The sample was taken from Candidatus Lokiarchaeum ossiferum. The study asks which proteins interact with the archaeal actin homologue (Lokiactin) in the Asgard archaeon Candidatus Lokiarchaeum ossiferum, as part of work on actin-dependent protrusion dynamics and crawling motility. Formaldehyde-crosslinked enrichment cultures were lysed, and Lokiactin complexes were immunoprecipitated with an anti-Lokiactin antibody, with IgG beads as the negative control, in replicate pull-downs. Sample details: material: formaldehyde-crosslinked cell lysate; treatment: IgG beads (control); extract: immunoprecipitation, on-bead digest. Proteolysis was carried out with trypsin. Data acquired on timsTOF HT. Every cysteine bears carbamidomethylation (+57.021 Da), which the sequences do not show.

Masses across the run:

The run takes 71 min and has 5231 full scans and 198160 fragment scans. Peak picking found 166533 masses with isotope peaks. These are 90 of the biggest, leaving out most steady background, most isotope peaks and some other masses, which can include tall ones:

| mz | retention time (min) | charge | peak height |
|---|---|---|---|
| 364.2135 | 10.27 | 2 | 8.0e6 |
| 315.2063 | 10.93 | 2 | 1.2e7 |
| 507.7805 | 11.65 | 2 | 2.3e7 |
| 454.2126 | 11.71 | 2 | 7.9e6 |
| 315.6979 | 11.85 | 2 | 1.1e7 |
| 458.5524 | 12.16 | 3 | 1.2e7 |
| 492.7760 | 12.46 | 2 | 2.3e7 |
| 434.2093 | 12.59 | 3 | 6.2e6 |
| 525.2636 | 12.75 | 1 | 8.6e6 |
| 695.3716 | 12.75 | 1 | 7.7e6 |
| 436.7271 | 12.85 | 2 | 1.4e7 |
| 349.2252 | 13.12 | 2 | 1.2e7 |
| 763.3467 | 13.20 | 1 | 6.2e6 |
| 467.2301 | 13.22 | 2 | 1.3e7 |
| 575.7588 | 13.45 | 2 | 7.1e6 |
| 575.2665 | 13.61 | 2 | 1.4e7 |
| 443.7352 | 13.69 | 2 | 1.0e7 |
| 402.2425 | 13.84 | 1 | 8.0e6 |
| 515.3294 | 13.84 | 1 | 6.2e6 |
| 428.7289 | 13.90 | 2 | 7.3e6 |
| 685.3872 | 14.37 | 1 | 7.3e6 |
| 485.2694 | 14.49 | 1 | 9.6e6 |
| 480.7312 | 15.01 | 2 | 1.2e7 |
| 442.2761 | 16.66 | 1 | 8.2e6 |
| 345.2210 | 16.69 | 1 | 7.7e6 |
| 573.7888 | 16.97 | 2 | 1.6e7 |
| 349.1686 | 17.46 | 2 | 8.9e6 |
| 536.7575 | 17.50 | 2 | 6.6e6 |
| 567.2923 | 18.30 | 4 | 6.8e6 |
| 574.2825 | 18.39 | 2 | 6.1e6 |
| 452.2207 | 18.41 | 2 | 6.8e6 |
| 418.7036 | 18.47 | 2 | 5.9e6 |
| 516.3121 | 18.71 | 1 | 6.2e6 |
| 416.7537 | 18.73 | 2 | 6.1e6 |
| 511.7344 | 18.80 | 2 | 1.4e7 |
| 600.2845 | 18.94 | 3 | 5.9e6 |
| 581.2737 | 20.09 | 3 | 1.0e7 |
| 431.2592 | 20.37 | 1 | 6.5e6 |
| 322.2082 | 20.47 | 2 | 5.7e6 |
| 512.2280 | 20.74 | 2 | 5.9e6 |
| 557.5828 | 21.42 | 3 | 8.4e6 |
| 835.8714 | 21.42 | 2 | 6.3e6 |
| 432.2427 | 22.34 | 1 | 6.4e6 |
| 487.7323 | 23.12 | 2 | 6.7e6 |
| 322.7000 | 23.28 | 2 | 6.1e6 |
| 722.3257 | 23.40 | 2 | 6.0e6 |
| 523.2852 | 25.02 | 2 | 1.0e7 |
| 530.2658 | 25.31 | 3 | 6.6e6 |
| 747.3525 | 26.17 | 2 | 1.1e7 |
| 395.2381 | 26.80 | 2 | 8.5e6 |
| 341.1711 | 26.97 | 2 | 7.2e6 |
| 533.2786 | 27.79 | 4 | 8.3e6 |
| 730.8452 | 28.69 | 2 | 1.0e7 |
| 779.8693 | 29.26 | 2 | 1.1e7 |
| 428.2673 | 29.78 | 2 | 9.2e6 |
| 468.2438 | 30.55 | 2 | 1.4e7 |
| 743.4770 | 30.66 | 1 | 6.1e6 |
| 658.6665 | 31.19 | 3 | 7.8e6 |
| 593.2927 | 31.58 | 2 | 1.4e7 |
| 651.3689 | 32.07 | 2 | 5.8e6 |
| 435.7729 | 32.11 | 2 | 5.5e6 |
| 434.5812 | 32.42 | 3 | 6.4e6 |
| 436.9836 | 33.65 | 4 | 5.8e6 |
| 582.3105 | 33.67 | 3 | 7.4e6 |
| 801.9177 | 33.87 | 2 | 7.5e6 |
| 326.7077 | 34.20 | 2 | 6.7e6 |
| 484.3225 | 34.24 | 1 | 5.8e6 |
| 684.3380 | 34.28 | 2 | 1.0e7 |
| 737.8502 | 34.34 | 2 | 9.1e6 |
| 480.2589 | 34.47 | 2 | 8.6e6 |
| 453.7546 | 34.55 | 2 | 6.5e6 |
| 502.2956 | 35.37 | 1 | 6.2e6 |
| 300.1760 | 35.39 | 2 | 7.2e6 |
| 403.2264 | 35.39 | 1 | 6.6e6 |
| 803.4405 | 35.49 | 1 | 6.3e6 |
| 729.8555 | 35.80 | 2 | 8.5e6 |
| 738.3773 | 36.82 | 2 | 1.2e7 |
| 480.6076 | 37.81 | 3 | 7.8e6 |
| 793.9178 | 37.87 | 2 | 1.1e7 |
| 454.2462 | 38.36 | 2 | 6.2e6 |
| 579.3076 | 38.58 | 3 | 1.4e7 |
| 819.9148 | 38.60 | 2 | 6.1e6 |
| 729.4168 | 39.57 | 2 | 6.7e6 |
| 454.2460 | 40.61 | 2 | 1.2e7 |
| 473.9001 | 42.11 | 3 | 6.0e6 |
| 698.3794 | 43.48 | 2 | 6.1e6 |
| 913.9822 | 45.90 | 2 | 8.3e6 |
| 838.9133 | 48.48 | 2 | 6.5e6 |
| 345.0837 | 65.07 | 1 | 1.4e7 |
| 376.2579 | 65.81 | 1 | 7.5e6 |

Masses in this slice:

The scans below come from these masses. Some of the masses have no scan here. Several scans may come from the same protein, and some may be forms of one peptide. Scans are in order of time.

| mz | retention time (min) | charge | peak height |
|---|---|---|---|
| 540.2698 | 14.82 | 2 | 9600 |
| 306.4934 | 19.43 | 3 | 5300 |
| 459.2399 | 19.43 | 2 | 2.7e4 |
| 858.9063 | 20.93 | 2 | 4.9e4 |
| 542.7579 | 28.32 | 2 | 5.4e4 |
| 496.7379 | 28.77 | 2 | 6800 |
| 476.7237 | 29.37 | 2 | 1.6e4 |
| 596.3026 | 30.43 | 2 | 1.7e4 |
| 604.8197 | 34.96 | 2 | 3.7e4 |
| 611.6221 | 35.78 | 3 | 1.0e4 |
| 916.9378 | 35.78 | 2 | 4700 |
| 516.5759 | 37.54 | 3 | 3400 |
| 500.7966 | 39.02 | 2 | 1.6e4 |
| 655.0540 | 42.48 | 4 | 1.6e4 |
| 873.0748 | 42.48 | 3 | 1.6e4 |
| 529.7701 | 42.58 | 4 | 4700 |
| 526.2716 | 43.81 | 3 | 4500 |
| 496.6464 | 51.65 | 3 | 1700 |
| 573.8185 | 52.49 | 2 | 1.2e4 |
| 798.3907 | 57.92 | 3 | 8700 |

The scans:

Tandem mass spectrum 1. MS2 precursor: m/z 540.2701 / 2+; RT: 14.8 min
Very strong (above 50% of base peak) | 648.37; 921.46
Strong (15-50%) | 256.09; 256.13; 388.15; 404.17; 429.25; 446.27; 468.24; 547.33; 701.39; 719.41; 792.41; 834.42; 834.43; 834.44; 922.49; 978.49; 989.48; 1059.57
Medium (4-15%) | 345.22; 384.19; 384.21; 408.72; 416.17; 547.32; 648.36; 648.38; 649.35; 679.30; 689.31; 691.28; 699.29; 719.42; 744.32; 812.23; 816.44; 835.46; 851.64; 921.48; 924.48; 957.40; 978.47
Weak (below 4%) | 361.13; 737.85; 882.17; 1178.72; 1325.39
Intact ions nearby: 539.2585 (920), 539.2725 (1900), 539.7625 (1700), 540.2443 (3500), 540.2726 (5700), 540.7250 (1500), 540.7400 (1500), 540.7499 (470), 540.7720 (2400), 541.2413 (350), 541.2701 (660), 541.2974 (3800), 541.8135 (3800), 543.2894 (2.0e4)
Call: TGSDATTTAVR
How sure: very strong
Peak assignments: 345.22 [y(3)], 446.27 [y(4)], 547.32 [y(5)], 648.37 [y(6)], 719.41 [y(7)], 834.43 [y(8)], 921.46 [y(9)], 978.49 [y(10)], 361.13 [b(4)], 429.25 [y(4)-17], 701.39 [y(7)-18], 408.72 [y(8)-18(2+)]

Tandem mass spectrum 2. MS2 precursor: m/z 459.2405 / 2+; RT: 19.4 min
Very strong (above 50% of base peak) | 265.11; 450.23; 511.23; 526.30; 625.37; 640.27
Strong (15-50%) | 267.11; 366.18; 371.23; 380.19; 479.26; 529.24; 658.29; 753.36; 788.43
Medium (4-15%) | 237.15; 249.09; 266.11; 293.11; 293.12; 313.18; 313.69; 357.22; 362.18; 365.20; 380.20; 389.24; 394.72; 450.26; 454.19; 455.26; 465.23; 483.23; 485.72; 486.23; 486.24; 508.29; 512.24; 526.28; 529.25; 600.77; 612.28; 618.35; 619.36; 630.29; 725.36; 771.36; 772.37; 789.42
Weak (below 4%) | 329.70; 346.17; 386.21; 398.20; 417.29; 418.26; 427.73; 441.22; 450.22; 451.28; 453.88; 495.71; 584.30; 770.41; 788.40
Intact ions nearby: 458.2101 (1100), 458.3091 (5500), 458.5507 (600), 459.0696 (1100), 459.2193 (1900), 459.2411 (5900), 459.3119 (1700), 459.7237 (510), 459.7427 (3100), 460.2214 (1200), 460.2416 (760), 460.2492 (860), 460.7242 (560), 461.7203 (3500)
Call: EYVHELK
How sure: very strong
Peak assignments: 389.24 [y(3)], 526.30 [y(4)], 625.37 [y(5)], 313.18 [y(5)(2+)], 788.43 [y(6)], 394.72 [y(6)(2+)], 293.11 [b(2)], 529.24 [b(4)], 658.29 [b(5)], 771.36 [b(6)], 371.23 [y(3)-18], 508.29 [y(4)-18], 770.41 [y(6)-18], 511.23 [b(4)-18], 640.27 [b(5)-18], 753.36 [b(6)-18], 265.11 [a(2)], 630.29 [a(5)], 450.23 [prec-18(2+)], 366.18 [VHE internal], 479.26 [VHEL internal]

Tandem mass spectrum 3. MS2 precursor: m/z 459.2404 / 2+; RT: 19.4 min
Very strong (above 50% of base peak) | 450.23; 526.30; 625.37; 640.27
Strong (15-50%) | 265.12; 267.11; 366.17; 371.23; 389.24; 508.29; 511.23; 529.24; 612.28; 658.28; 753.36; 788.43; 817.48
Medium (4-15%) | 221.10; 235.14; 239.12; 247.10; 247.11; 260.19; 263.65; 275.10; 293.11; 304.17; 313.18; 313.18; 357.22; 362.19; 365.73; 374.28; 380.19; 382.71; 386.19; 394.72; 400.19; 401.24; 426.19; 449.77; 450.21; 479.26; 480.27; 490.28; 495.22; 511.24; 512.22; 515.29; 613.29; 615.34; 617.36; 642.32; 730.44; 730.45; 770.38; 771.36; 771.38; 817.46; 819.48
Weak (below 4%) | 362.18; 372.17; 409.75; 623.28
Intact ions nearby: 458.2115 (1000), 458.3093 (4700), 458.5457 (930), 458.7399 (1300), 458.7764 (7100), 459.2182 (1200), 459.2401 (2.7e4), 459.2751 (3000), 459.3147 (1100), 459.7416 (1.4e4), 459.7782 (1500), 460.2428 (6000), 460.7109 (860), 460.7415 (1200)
Same precursor as scan 2 and at about the same time. The peaks in common include that scan's b(5), b(6), y(3), y(4), y(5), y(5)(2+), y(6) and y(6)(2+).
Call: EYVHELK
How sure: very strong
Peak assignments: 260.19 [y(2)], 389.24 [y(3)], 526.30 [y(4)], 263.65 [y(4)(2+)], 625.37 [y(5)], 313.18 [y(5)(2+)], 788.43 [y(6)], 394.72 [y(6)(2+)], 293.11 [b(2)], 529.24 [b(4)], 658.28 [b(5)], 771.36 [b(6)], 386.19 [b(6)(2+)], 371.23 [y(3)-18], 508.29 [y(4)-18], 275.10 [b(2)-18], 511.23 [b(4)-18], 640.27 [b(5)-18], 753.36 [b(6)-18], 265.12 [a(2)], 450.23 [prec-18(2+)], 267.11 [HE internal], 362.18 [HEL-18 internal], 366.17 [VHE internal], 380.19 [HEL internal], 479.26 [VHEL internal]

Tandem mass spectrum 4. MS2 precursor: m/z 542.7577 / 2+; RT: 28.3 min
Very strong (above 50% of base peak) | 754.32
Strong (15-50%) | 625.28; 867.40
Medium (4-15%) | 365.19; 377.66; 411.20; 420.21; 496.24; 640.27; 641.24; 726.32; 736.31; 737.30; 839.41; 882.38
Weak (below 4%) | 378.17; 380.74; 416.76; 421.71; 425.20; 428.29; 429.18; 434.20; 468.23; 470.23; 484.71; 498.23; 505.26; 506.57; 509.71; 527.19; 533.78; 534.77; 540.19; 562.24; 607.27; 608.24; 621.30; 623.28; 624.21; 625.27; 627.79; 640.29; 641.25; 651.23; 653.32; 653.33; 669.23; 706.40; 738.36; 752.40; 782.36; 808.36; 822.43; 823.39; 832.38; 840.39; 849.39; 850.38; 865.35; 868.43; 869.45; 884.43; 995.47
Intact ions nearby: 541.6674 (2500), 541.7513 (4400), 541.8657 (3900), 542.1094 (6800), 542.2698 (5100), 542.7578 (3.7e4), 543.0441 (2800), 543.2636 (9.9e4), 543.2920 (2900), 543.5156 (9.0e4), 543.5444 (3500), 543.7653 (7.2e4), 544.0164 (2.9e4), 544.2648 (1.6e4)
Call: LNHMEEIQA
How sure: very strong
Peak assignments: 365.19 [b(3)], 496.24 [b(4)], 625.28 [b(5)], 754.32 [b(6)], 377.66 [b(6)(2+)], 867.40 [b(7)], 434.20 [b(7)(2+)], 995.47 [b(8)], 498.23 [b(8)(2+)], 607.27 [b(5)-18], 736.31 [b(6)-18], 737.30 [b(6)-17], 849.39 [b(7)-18], 850.38 [b(7)-17], 425.20 [b(7)-18(2+)], 726.32 [a(6)], 839.41 [a(7)], 527.19 [HMEE internal]

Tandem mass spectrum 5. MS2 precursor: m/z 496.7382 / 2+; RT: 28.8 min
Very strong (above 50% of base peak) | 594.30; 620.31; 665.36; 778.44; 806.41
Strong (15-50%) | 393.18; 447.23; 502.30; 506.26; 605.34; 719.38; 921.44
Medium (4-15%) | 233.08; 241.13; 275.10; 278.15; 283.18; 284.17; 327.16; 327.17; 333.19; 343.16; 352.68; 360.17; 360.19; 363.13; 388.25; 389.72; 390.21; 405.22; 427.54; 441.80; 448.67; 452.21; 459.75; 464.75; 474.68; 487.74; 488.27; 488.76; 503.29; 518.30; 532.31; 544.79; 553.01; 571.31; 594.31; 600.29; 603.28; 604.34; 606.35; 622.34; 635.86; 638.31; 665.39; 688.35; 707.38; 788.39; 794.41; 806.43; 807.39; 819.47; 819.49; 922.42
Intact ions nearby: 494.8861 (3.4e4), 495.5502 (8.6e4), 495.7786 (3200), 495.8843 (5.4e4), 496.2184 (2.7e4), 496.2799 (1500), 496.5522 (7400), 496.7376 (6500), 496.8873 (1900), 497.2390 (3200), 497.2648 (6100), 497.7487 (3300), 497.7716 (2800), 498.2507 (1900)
Call: ADSVNLDMK
How sure: very strong
Peak assignments: 278.15 [y(2)], 393.18 [y(3)], 506.26 [y(4)], 620.31 [y(5)], 719.38 [y(6)], 360.19 [y(6)(2+)], 806.41 [y(7)], 921.44 [y(8)], 600.29 [b(6)], 603.28 [y(5)-17], 788.39 [y(7)-18], 452.21 [y(8)-18(2+)], 487.74 [prec-18(2+)], 343.16 [NLD internal]

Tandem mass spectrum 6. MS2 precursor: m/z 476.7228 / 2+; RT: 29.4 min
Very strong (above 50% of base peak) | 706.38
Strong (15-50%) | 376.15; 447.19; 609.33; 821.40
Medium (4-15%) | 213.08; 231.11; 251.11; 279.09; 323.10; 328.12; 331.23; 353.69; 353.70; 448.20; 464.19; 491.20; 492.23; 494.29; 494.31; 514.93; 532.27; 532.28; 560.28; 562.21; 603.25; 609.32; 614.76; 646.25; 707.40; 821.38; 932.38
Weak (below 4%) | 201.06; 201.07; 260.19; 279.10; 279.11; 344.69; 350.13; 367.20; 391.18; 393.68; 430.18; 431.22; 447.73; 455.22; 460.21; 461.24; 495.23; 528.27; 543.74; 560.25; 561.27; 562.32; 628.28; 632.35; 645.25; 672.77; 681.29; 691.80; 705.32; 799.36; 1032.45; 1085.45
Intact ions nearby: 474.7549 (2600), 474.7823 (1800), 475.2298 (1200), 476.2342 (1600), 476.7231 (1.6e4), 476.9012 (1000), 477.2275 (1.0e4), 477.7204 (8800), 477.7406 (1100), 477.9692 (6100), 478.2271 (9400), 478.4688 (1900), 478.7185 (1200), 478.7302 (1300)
Call: MDPDYALK
How sure: very strong
Peak assignments: 260.19 [y(2)], 331.23 [y(3)], 494.29 [y(4)], 609.32 [y(5)], 706.38 [y(6)], 353.69 [y(6)(2+)], 821.40 [y(7)], 344.69 [y(6)-18(2+)], 376.15 [PDY internal], 447.19 [PDYA internal]

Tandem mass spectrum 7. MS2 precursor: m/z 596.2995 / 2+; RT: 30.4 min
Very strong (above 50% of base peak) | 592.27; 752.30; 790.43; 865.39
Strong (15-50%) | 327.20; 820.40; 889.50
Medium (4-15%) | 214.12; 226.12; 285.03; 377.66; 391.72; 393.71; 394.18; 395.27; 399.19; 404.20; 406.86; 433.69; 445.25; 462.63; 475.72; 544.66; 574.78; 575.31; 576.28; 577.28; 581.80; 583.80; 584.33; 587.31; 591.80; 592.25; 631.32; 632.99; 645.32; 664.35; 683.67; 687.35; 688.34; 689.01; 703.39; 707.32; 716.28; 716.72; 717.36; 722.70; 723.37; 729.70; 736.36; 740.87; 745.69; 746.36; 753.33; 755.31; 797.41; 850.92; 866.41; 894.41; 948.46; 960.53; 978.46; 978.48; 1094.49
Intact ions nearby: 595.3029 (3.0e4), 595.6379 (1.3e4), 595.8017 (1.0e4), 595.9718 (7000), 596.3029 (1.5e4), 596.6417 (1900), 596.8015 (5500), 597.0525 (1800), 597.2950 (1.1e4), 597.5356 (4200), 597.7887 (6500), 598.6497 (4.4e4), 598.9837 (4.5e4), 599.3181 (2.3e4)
Call: VNIICPTCSK
How sure: very strong
Peak assignments: 394.18 [y(3)], 592.27 [y(5)], 752.30 [y(6)], 865.39 [y(7)], 978.48 [y(8)], 214.12 [b(2)], 327.20 [b(3)]

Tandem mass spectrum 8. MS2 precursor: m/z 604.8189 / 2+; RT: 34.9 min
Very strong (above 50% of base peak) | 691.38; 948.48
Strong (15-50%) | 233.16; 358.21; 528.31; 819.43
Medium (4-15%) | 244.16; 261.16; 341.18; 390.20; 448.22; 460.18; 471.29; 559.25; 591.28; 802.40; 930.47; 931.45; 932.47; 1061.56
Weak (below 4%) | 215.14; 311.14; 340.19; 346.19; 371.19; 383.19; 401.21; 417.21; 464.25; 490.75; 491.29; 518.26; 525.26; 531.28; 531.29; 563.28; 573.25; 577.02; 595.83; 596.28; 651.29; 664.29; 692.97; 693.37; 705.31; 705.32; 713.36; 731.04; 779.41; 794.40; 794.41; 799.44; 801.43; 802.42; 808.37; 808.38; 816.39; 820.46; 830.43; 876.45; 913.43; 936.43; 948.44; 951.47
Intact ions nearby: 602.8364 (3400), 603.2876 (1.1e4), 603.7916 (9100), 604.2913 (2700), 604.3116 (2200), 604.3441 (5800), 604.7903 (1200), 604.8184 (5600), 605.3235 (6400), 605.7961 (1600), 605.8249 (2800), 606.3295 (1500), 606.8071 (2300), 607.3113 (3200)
Call: FIEQYGINPK
How sure: very strong
Peak assignments: 244.16 [y(2)], 358.21 [y(3)], 471.29 [y(4)], 528.31 [y(5)], 691.38 [y(6)], 346.19 [y(6)(2+)], 819.43 [y(7)], 948.48 [y(8)], 1061.56 [y(9)], 531.28 [y(9)(2+)], 261.16 [b(2)], 390.20 [b(3)], 518.26 [b(4)], 341.18 [y(3)-17], 802.40 [y(7)-17], 930.47 [y(8)-18], 931.45 [y(8)-17], 664.29 [b(5)-17], 948.44 [b(8)-17], 233.16 [a(2)], 371.19 [IEQ internal], 448.22 [YGIN internal]

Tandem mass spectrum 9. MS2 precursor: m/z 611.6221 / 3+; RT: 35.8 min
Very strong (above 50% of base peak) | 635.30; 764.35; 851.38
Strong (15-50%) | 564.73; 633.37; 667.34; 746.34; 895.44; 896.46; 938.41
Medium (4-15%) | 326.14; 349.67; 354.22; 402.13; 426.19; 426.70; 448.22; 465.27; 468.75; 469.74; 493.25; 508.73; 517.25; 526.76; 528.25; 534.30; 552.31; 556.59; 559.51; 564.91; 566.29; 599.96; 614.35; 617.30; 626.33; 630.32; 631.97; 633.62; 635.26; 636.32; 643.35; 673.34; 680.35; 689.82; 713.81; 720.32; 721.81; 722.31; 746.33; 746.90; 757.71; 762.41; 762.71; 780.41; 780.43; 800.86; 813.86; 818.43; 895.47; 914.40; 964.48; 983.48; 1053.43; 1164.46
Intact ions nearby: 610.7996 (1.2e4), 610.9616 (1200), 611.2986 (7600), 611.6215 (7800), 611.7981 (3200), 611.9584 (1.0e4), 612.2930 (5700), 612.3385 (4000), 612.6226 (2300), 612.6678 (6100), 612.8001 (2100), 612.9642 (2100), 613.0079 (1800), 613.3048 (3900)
Call: ITHLSVEDSSEEDIMK
How sure: very strong
Peak assignments: 635.30 [y(5)], 764.35 [y(6)], 851.38 [y(7)], 426.19 [y(7)(2+)], 938.41 [y(8)], 1053.43 [y(9)], 465.27 [b(4)], 552.31 [b(5)], 780.43 [b(7)], 895.44 [b(8)], 448.22 [b(8)(2+)], 721.81 [b(13)(2+)], 617.30 [y(5)-18], 746.34 [y(6)-18], 1164.46 [y(10)-18], 800.86 [y(14)-18(2+)], 534.30 [b(5)-18], 633.37 [b(6)-18], 762.41 [b(7)-18], 964.48 [b(9)-18], 722.31 [b(13)(2+) iso1]

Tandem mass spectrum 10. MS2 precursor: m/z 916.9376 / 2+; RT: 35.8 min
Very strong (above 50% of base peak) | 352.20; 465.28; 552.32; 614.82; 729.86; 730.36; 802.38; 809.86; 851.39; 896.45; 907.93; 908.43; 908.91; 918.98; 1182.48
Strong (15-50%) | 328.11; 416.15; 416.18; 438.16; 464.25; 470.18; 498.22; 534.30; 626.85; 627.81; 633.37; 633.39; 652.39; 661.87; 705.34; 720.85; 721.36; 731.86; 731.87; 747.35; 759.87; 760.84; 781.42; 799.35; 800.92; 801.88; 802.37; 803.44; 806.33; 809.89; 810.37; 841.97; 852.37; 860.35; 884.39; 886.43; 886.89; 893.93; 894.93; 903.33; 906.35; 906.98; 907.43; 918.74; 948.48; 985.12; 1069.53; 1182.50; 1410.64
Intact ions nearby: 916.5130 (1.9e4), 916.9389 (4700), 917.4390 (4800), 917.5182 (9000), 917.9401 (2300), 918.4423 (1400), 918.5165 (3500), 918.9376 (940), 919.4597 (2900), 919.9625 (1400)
Same neutral mass as scan 9, at another charge and at about the same time. Shared peaks include scan 9's b(4), b(5) and y(7).
Call: ITHLSVEDSSEEDIMK
How sure: strong
Peak assignments: 851.39 [y(7)], 1182.48 [y(10)], 809.86 [y(14)(2+)], 352.20 [b(3)], 465.28 [b(4)], 552.32 [b(5)], 1069.53 [b(10)], 534.30 [b(5)-18], 633.37 [b(6)-18], 907.93 [prec-18(2+)], 908.43 [prec-17(2+)]

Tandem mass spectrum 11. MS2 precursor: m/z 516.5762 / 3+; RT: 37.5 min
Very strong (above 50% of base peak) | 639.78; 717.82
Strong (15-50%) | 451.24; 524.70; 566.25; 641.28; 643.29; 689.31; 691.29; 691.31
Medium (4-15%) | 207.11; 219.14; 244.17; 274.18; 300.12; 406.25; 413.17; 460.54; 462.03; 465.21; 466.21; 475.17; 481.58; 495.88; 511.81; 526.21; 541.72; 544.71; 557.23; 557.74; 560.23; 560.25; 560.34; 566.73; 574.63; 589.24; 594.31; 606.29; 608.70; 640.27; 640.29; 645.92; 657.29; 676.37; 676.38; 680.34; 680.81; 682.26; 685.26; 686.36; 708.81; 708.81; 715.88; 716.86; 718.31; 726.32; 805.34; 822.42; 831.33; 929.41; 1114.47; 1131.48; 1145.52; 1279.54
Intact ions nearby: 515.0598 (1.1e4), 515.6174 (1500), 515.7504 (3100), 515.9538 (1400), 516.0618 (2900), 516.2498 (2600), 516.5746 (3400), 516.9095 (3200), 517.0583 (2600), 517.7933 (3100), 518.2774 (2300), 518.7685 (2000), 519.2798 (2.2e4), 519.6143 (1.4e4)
Call: IGVFSDTHDQWDK
How sure: very strong
Peak assignments: 691.31 [y(5)], 929.41 [y(7)], 465.21 [y(7)(2+)], 1131.48 [y(9)], 639.78 [y(10)(2+)], 689.31 [y(11)(2+)], 717.82 [y(12)(2+)], 708.81 [y(12)-18(2+)]

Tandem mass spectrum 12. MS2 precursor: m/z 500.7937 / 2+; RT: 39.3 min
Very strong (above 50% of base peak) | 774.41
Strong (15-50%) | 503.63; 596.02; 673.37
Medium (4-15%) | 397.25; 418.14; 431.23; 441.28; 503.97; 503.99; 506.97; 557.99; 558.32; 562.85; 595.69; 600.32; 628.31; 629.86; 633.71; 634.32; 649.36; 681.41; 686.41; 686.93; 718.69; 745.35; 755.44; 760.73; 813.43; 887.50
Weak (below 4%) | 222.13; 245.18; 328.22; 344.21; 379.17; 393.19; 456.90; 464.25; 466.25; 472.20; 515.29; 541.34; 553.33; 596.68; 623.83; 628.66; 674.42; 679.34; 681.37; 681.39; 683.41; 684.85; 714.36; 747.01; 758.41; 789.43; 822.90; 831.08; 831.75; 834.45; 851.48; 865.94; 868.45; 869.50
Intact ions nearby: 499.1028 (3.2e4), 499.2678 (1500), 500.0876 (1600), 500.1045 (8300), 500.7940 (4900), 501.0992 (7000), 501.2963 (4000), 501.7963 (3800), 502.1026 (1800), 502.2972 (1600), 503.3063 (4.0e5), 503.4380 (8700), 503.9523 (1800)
Call: LLTFELHK
How sure: strong
Peak assignments: 397.25 [y(3)], 673.37 [y(5)], 774.41 [y(6)], 887.50 [y(7)], 328.22 [b(3)]

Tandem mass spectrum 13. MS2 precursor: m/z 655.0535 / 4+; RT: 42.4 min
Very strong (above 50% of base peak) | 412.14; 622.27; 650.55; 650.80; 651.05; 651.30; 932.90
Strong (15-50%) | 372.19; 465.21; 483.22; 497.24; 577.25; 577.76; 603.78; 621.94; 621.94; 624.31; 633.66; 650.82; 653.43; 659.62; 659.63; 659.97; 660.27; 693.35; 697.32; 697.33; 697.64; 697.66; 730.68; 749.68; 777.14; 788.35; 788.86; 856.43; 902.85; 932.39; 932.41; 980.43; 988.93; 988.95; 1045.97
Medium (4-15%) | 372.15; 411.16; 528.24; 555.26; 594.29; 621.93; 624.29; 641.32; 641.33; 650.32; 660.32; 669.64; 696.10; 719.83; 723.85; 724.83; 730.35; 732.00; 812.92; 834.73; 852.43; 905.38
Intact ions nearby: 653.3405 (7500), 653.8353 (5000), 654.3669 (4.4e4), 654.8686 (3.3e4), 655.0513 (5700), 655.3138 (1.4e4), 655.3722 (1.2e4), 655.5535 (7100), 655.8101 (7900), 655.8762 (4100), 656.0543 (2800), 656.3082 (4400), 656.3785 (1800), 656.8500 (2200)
Call: QGADGVIIGACHLGDCHYVEGNFK
How sure: very strong
Peak assignments: 594.29 [y(5)], 693.35 [y(6)], 856.43 [y(7)], 497.24 [y(8)(2+)], 577.25 [y(9)(2+)], 719.83 [y(12)(2+)], 788.35 [y(13)(2+)], 932.39 [y(16)(2+)], 621.94 [y(16)(3+)], 988.95 [y(17)(2+)], 659.63 [y(17)(3+)], 697.32 [y(18)(3+)], 730.35 [y(19)(3+)], 372.15 [b(4)], 528.24 [b(6)], 641.32 [b(7)], 980.43 [y(17)-17(2+)], 411.16 [b(5)-18], 412.14 [b(5)-17], 624.29 [b(7)-17], 723.85 [b(15)-18(2+)], 650.55 [prec-18(4+)], 650.80 [prec-17(4+)], 577.76 [y(9)(2+) iso1], 622.27 [y(16)(3+) iso1], 651.05 [prec-17(4+) iso1], 651.30 [prec-17(4+) iso2], 659.97 [y(17)(3+) iso1], 730.68 [y(19)(3+) iso1]

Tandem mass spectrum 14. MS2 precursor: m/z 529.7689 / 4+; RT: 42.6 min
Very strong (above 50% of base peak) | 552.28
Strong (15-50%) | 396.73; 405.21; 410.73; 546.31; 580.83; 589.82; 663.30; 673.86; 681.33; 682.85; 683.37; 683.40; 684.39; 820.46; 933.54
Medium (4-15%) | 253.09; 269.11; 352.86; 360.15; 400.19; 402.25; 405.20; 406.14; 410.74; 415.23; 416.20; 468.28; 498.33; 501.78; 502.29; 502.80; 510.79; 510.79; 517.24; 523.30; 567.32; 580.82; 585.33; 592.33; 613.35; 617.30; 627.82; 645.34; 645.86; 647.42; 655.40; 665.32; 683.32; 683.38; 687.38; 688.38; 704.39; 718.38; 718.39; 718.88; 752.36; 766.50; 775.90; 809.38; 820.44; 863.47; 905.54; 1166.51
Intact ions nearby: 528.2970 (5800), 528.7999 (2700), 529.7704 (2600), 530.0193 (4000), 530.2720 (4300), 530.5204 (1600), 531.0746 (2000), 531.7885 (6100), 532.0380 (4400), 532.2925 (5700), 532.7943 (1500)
Call: RVQLWHISASEGAEFTER
How sure: very strong
Peak assignments: 405.21 [y(3)], 552.28 [y(4)], 681.33 [y(5)], 752.36 [y(6)], 809.38 [y(7)], 405.20 [y(7)(2+)], 683.40 [b(5)], 820.46 [b(6)], 410.73 [b(6)(2+)], 933.54 [b(7)], 510.79 [b(8)(2+)], 546.31 [b(9)(2+)], 589.82 [b(10)(2+)], 682.85 [b(12)(2+)], 718.38 [b(13)(2+)], 663.30 [y(5)-18], 1166.51 [y(11)-17], 501.78 [b(8)-18(2+)], 580.82 [b(10)-18(2+)], 645.34 [b(11)-18(2+)], 673.86 [b(12)-18(2+)], 655.40 [a(5)], 905.54 [a(7)], 718.88 [b(13)(2+) iso1]

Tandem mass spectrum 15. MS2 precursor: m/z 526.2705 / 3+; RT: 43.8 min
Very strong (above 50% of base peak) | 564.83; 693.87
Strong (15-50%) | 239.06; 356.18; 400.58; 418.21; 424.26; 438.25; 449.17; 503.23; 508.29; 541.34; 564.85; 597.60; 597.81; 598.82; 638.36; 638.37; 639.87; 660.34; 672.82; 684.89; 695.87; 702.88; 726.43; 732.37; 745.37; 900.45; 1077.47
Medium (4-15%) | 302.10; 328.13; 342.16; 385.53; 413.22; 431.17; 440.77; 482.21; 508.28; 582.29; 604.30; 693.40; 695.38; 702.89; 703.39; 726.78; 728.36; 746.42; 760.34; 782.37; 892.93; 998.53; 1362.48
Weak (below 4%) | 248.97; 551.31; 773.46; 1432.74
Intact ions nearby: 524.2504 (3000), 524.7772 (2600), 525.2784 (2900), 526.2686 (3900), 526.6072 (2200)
Call: GDEFINQITDIRR
How sure: strong
Peak assignments: 773.46 [y(6)], 508.29 [y(8)(2+)], 564.83 [y(9)(2+)], 638.36 [y(10)(2+)], 702.88 [y(11)(2+)], 302.10 [b(3)], 449.17 [b(4)], 998.53 [y(8)-17], 693.87 [y(11)-18(2+)]

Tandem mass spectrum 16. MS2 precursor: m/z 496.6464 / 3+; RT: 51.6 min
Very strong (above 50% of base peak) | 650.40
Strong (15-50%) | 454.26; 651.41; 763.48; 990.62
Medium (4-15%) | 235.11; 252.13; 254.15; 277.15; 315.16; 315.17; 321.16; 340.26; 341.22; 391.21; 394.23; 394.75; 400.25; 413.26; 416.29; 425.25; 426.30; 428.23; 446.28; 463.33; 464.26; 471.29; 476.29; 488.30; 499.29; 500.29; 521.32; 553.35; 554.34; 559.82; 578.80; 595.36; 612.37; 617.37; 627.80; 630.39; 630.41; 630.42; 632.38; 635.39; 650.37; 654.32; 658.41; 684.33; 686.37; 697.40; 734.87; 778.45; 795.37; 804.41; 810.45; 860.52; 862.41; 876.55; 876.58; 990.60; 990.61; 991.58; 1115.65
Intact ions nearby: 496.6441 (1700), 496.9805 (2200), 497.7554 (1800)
Call: IIASINLIPHGVLK
How sure: strong
Peak assignments: 416.29 [y(4)], 553.35 [y(5)], 650.40 [y(6)], 763.48 [y(7)], 876.58 [y(8)], 990.61 [y(9)], 612.37 [b(6)], 341.22 [INL internal]

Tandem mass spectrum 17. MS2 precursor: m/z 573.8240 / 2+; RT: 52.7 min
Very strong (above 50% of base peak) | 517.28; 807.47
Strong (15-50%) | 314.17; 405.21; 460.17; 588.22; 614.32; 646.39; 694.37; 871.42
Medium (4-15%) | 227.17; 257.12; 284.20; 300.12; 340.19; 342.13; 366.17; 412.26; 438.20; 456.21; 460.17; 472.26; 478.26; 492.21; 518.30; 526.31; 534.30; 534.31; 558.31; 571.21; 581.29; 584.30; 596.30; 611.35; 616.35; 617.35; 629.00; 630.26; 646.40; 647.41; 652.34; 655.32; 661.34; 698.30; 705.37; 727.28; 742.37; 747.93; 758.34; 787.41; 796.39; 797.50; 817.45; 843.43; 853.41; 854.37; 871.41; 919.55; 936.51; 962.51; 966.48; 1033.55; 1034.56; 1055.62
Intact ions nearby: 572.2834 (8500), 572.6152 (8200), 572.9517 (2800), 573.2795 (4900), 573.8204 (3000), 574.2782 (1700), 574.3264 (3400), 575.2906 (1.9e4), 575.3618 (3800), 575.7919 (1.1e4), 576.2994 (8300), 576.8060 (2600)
Call: LPEILEGFTK
How sure: very strong
Peak assignments: 581.29 [y(5)], 694.37 [y(6)], 807.47 [y(7)], 936.51 [y(8)], 1033.55 [y(9)], 517.28 [y(9)(2+)], 340.19 [b(3)], 1034.56 [y(9) iso1]

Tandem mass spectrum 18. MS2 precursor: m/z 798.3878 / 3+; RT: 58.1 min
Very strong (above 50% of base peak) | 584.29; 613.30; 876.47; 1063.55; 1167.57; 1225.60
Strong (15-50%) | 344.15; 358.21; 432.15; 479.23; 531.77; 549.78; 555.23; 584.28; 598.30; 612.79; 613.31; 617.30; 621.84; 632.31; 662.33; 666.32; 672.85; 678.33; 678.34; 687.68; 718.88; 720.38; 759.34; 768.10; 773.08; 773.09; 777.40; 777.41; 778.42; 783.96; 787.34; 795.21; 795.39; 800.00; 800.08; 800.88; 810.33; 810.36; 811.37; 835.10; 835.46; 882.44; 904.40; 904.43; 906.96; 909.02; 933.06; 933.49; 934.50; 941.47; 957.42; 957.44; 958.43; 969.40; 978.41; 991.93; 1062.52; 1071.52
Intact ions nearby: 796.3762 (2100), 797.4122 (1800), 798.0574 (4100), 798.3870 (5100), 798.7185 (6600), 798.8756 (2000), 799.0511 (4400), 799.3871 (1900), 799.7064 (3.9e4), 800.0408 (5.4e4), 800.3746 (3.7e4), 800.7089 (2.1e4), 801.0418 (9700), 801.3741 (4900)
Call: RPYNFVVGEYPIFFESADGGK at M+1
How sure: strong
Peak assignments: 810.36 [y(8)], 957.44 [y(9)], 1167.57 [y(11)], 584.29 [y(11)(2+)], 678.34 [b(5)], 777.40 [b(6)], 876.47 [b(7)], 933.49 [b(8)], 1062.52 [b(9)], 531.77 [b(9)(2+)], 1225.60 [b(10)], 613.30 [b(10)(2+)], 934.50 [b(8) iso1]

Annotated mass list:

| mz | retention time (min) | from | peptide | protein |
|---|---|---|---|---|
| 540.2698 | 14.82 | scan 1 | TGSDATTTAVR | Glutamate-1-semialdehyde 2,1-aminomutase (A0ABY6HS24) |
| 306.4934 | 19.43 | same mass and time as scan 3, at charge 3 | EYVHELK | F420-non-reducing hydrogenase vhc iron-sulfur subunit D (A0ABY6HQH3) |
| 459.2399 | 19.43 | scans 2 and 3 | EYVHELK | F420-non-reducing hydrogenase vhc iron-sulfur subunit D (A0ABY6HQH3) |
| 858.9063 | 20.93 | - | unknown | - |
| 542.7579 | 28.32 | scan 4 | LNHMEEIQA | F420-non-reducing hydrogenase vhc iron-sulfur subunit D (A0ABY6HQH3) |
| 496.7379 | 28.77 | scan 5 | ADSVNLDMK | Uncharacterized protein (A0ABY6HYD1) |
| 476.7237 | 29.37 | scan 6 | MDPDYALK | F420-non-reducing hydrogenase vhc iron-sulfur subunit D (A0ABY6HQH3) |
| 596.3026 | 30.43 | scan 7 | VNIICPTCSK | Uncharacterized protein (A0ABY6HYD1) |
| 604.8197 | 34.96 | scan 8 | FIEQYGINPK | F420-non-reducing hydrogenase vhc iron-sulfur subunit D (A0ABY6HQH3) |
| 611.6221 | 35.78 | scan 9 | ITHLSVEDSSEEDIMK | Uncharacterized protein (A0ABY6HYD1) |
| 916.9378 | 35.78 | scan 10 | ITHLSVEDSSEEDIMK | Uncharacterized protein (A0ABY6HYD1) |
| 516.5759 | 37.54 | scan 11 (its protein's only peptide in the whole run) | IGVFSDTHDQWDK | Phosphoesterase (A0ABY6HVF8) (rests on one peptide) |
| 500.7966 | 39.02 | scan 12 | LLTFELHK | Uncharacterized protein (A0ABY6HYD1) |
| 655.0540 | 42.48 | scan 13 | QGADGVIIGACHLGDCHYVEGNFK | F420-non-reducing hydrogenase vhc iron-sulfur subunit D (A0ABY6HQH3) |
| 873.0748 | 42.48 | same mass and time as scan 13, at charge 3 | QGADGVIIGACHLGDCHYVEGNFK | F420-non-reducing hydrogenase vhc iron-sulfur subunit D (A0ABY6HQH3) |
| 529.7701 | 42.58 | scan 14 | RVQLWHISASEGAEFTER | F420-non-reducing hydrogenase vhc iron-sulfur subunit D (A0ABY6HQH3) |
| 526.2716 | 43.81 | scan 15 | GDEFINQITDIRR | DUF47 family protein (A0ABY6HZ17) |
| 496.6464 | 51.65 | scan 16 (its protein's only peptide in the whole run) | IIASINLIPHGVLK | Peptidase M20 dimerisation domain-containing protein (A0ABY6HMS2) (rests on one peptide) |
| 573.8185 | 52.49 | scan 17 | LPEILEGFTK | Uncharacterized protein (A0ABY6HYD1) |
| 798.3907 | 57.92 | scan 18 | RPYNFVVGEYPIFFESADGGK at M+1 | Glutamate-1-semialdehyde 2,1-aminomutase (A0ABY6HS24) |

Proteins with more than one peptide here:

- Scans 1 and 18: 2 peptides of Glutamate-1-semialdehyde 2,1-aminomutase (NEF87_002600, A0ABY6HS24). These scans cover residues 30-50 and 122-132 of its 414 residues.
- Scans 2, 3, 4, 6, 8, 13 and 14: 6 peptides of F420-non-reducing hydrogenase vhc iron-sulfur subunit D (NEF87_002029, A0ABY6HQH3). These scans cover residues 48-55, 59-82, 93-120, 123-129 and 142-150 of its 150 residues.
- Scans 5, 7, 9, 10, 12 and 17: 5 peptides of Uncharacterized protein (NEF87_004636, A0ABY6HYD1). These scans cover residues 8-17, 88-96, 270-285 and 345-362 of its 369 residues.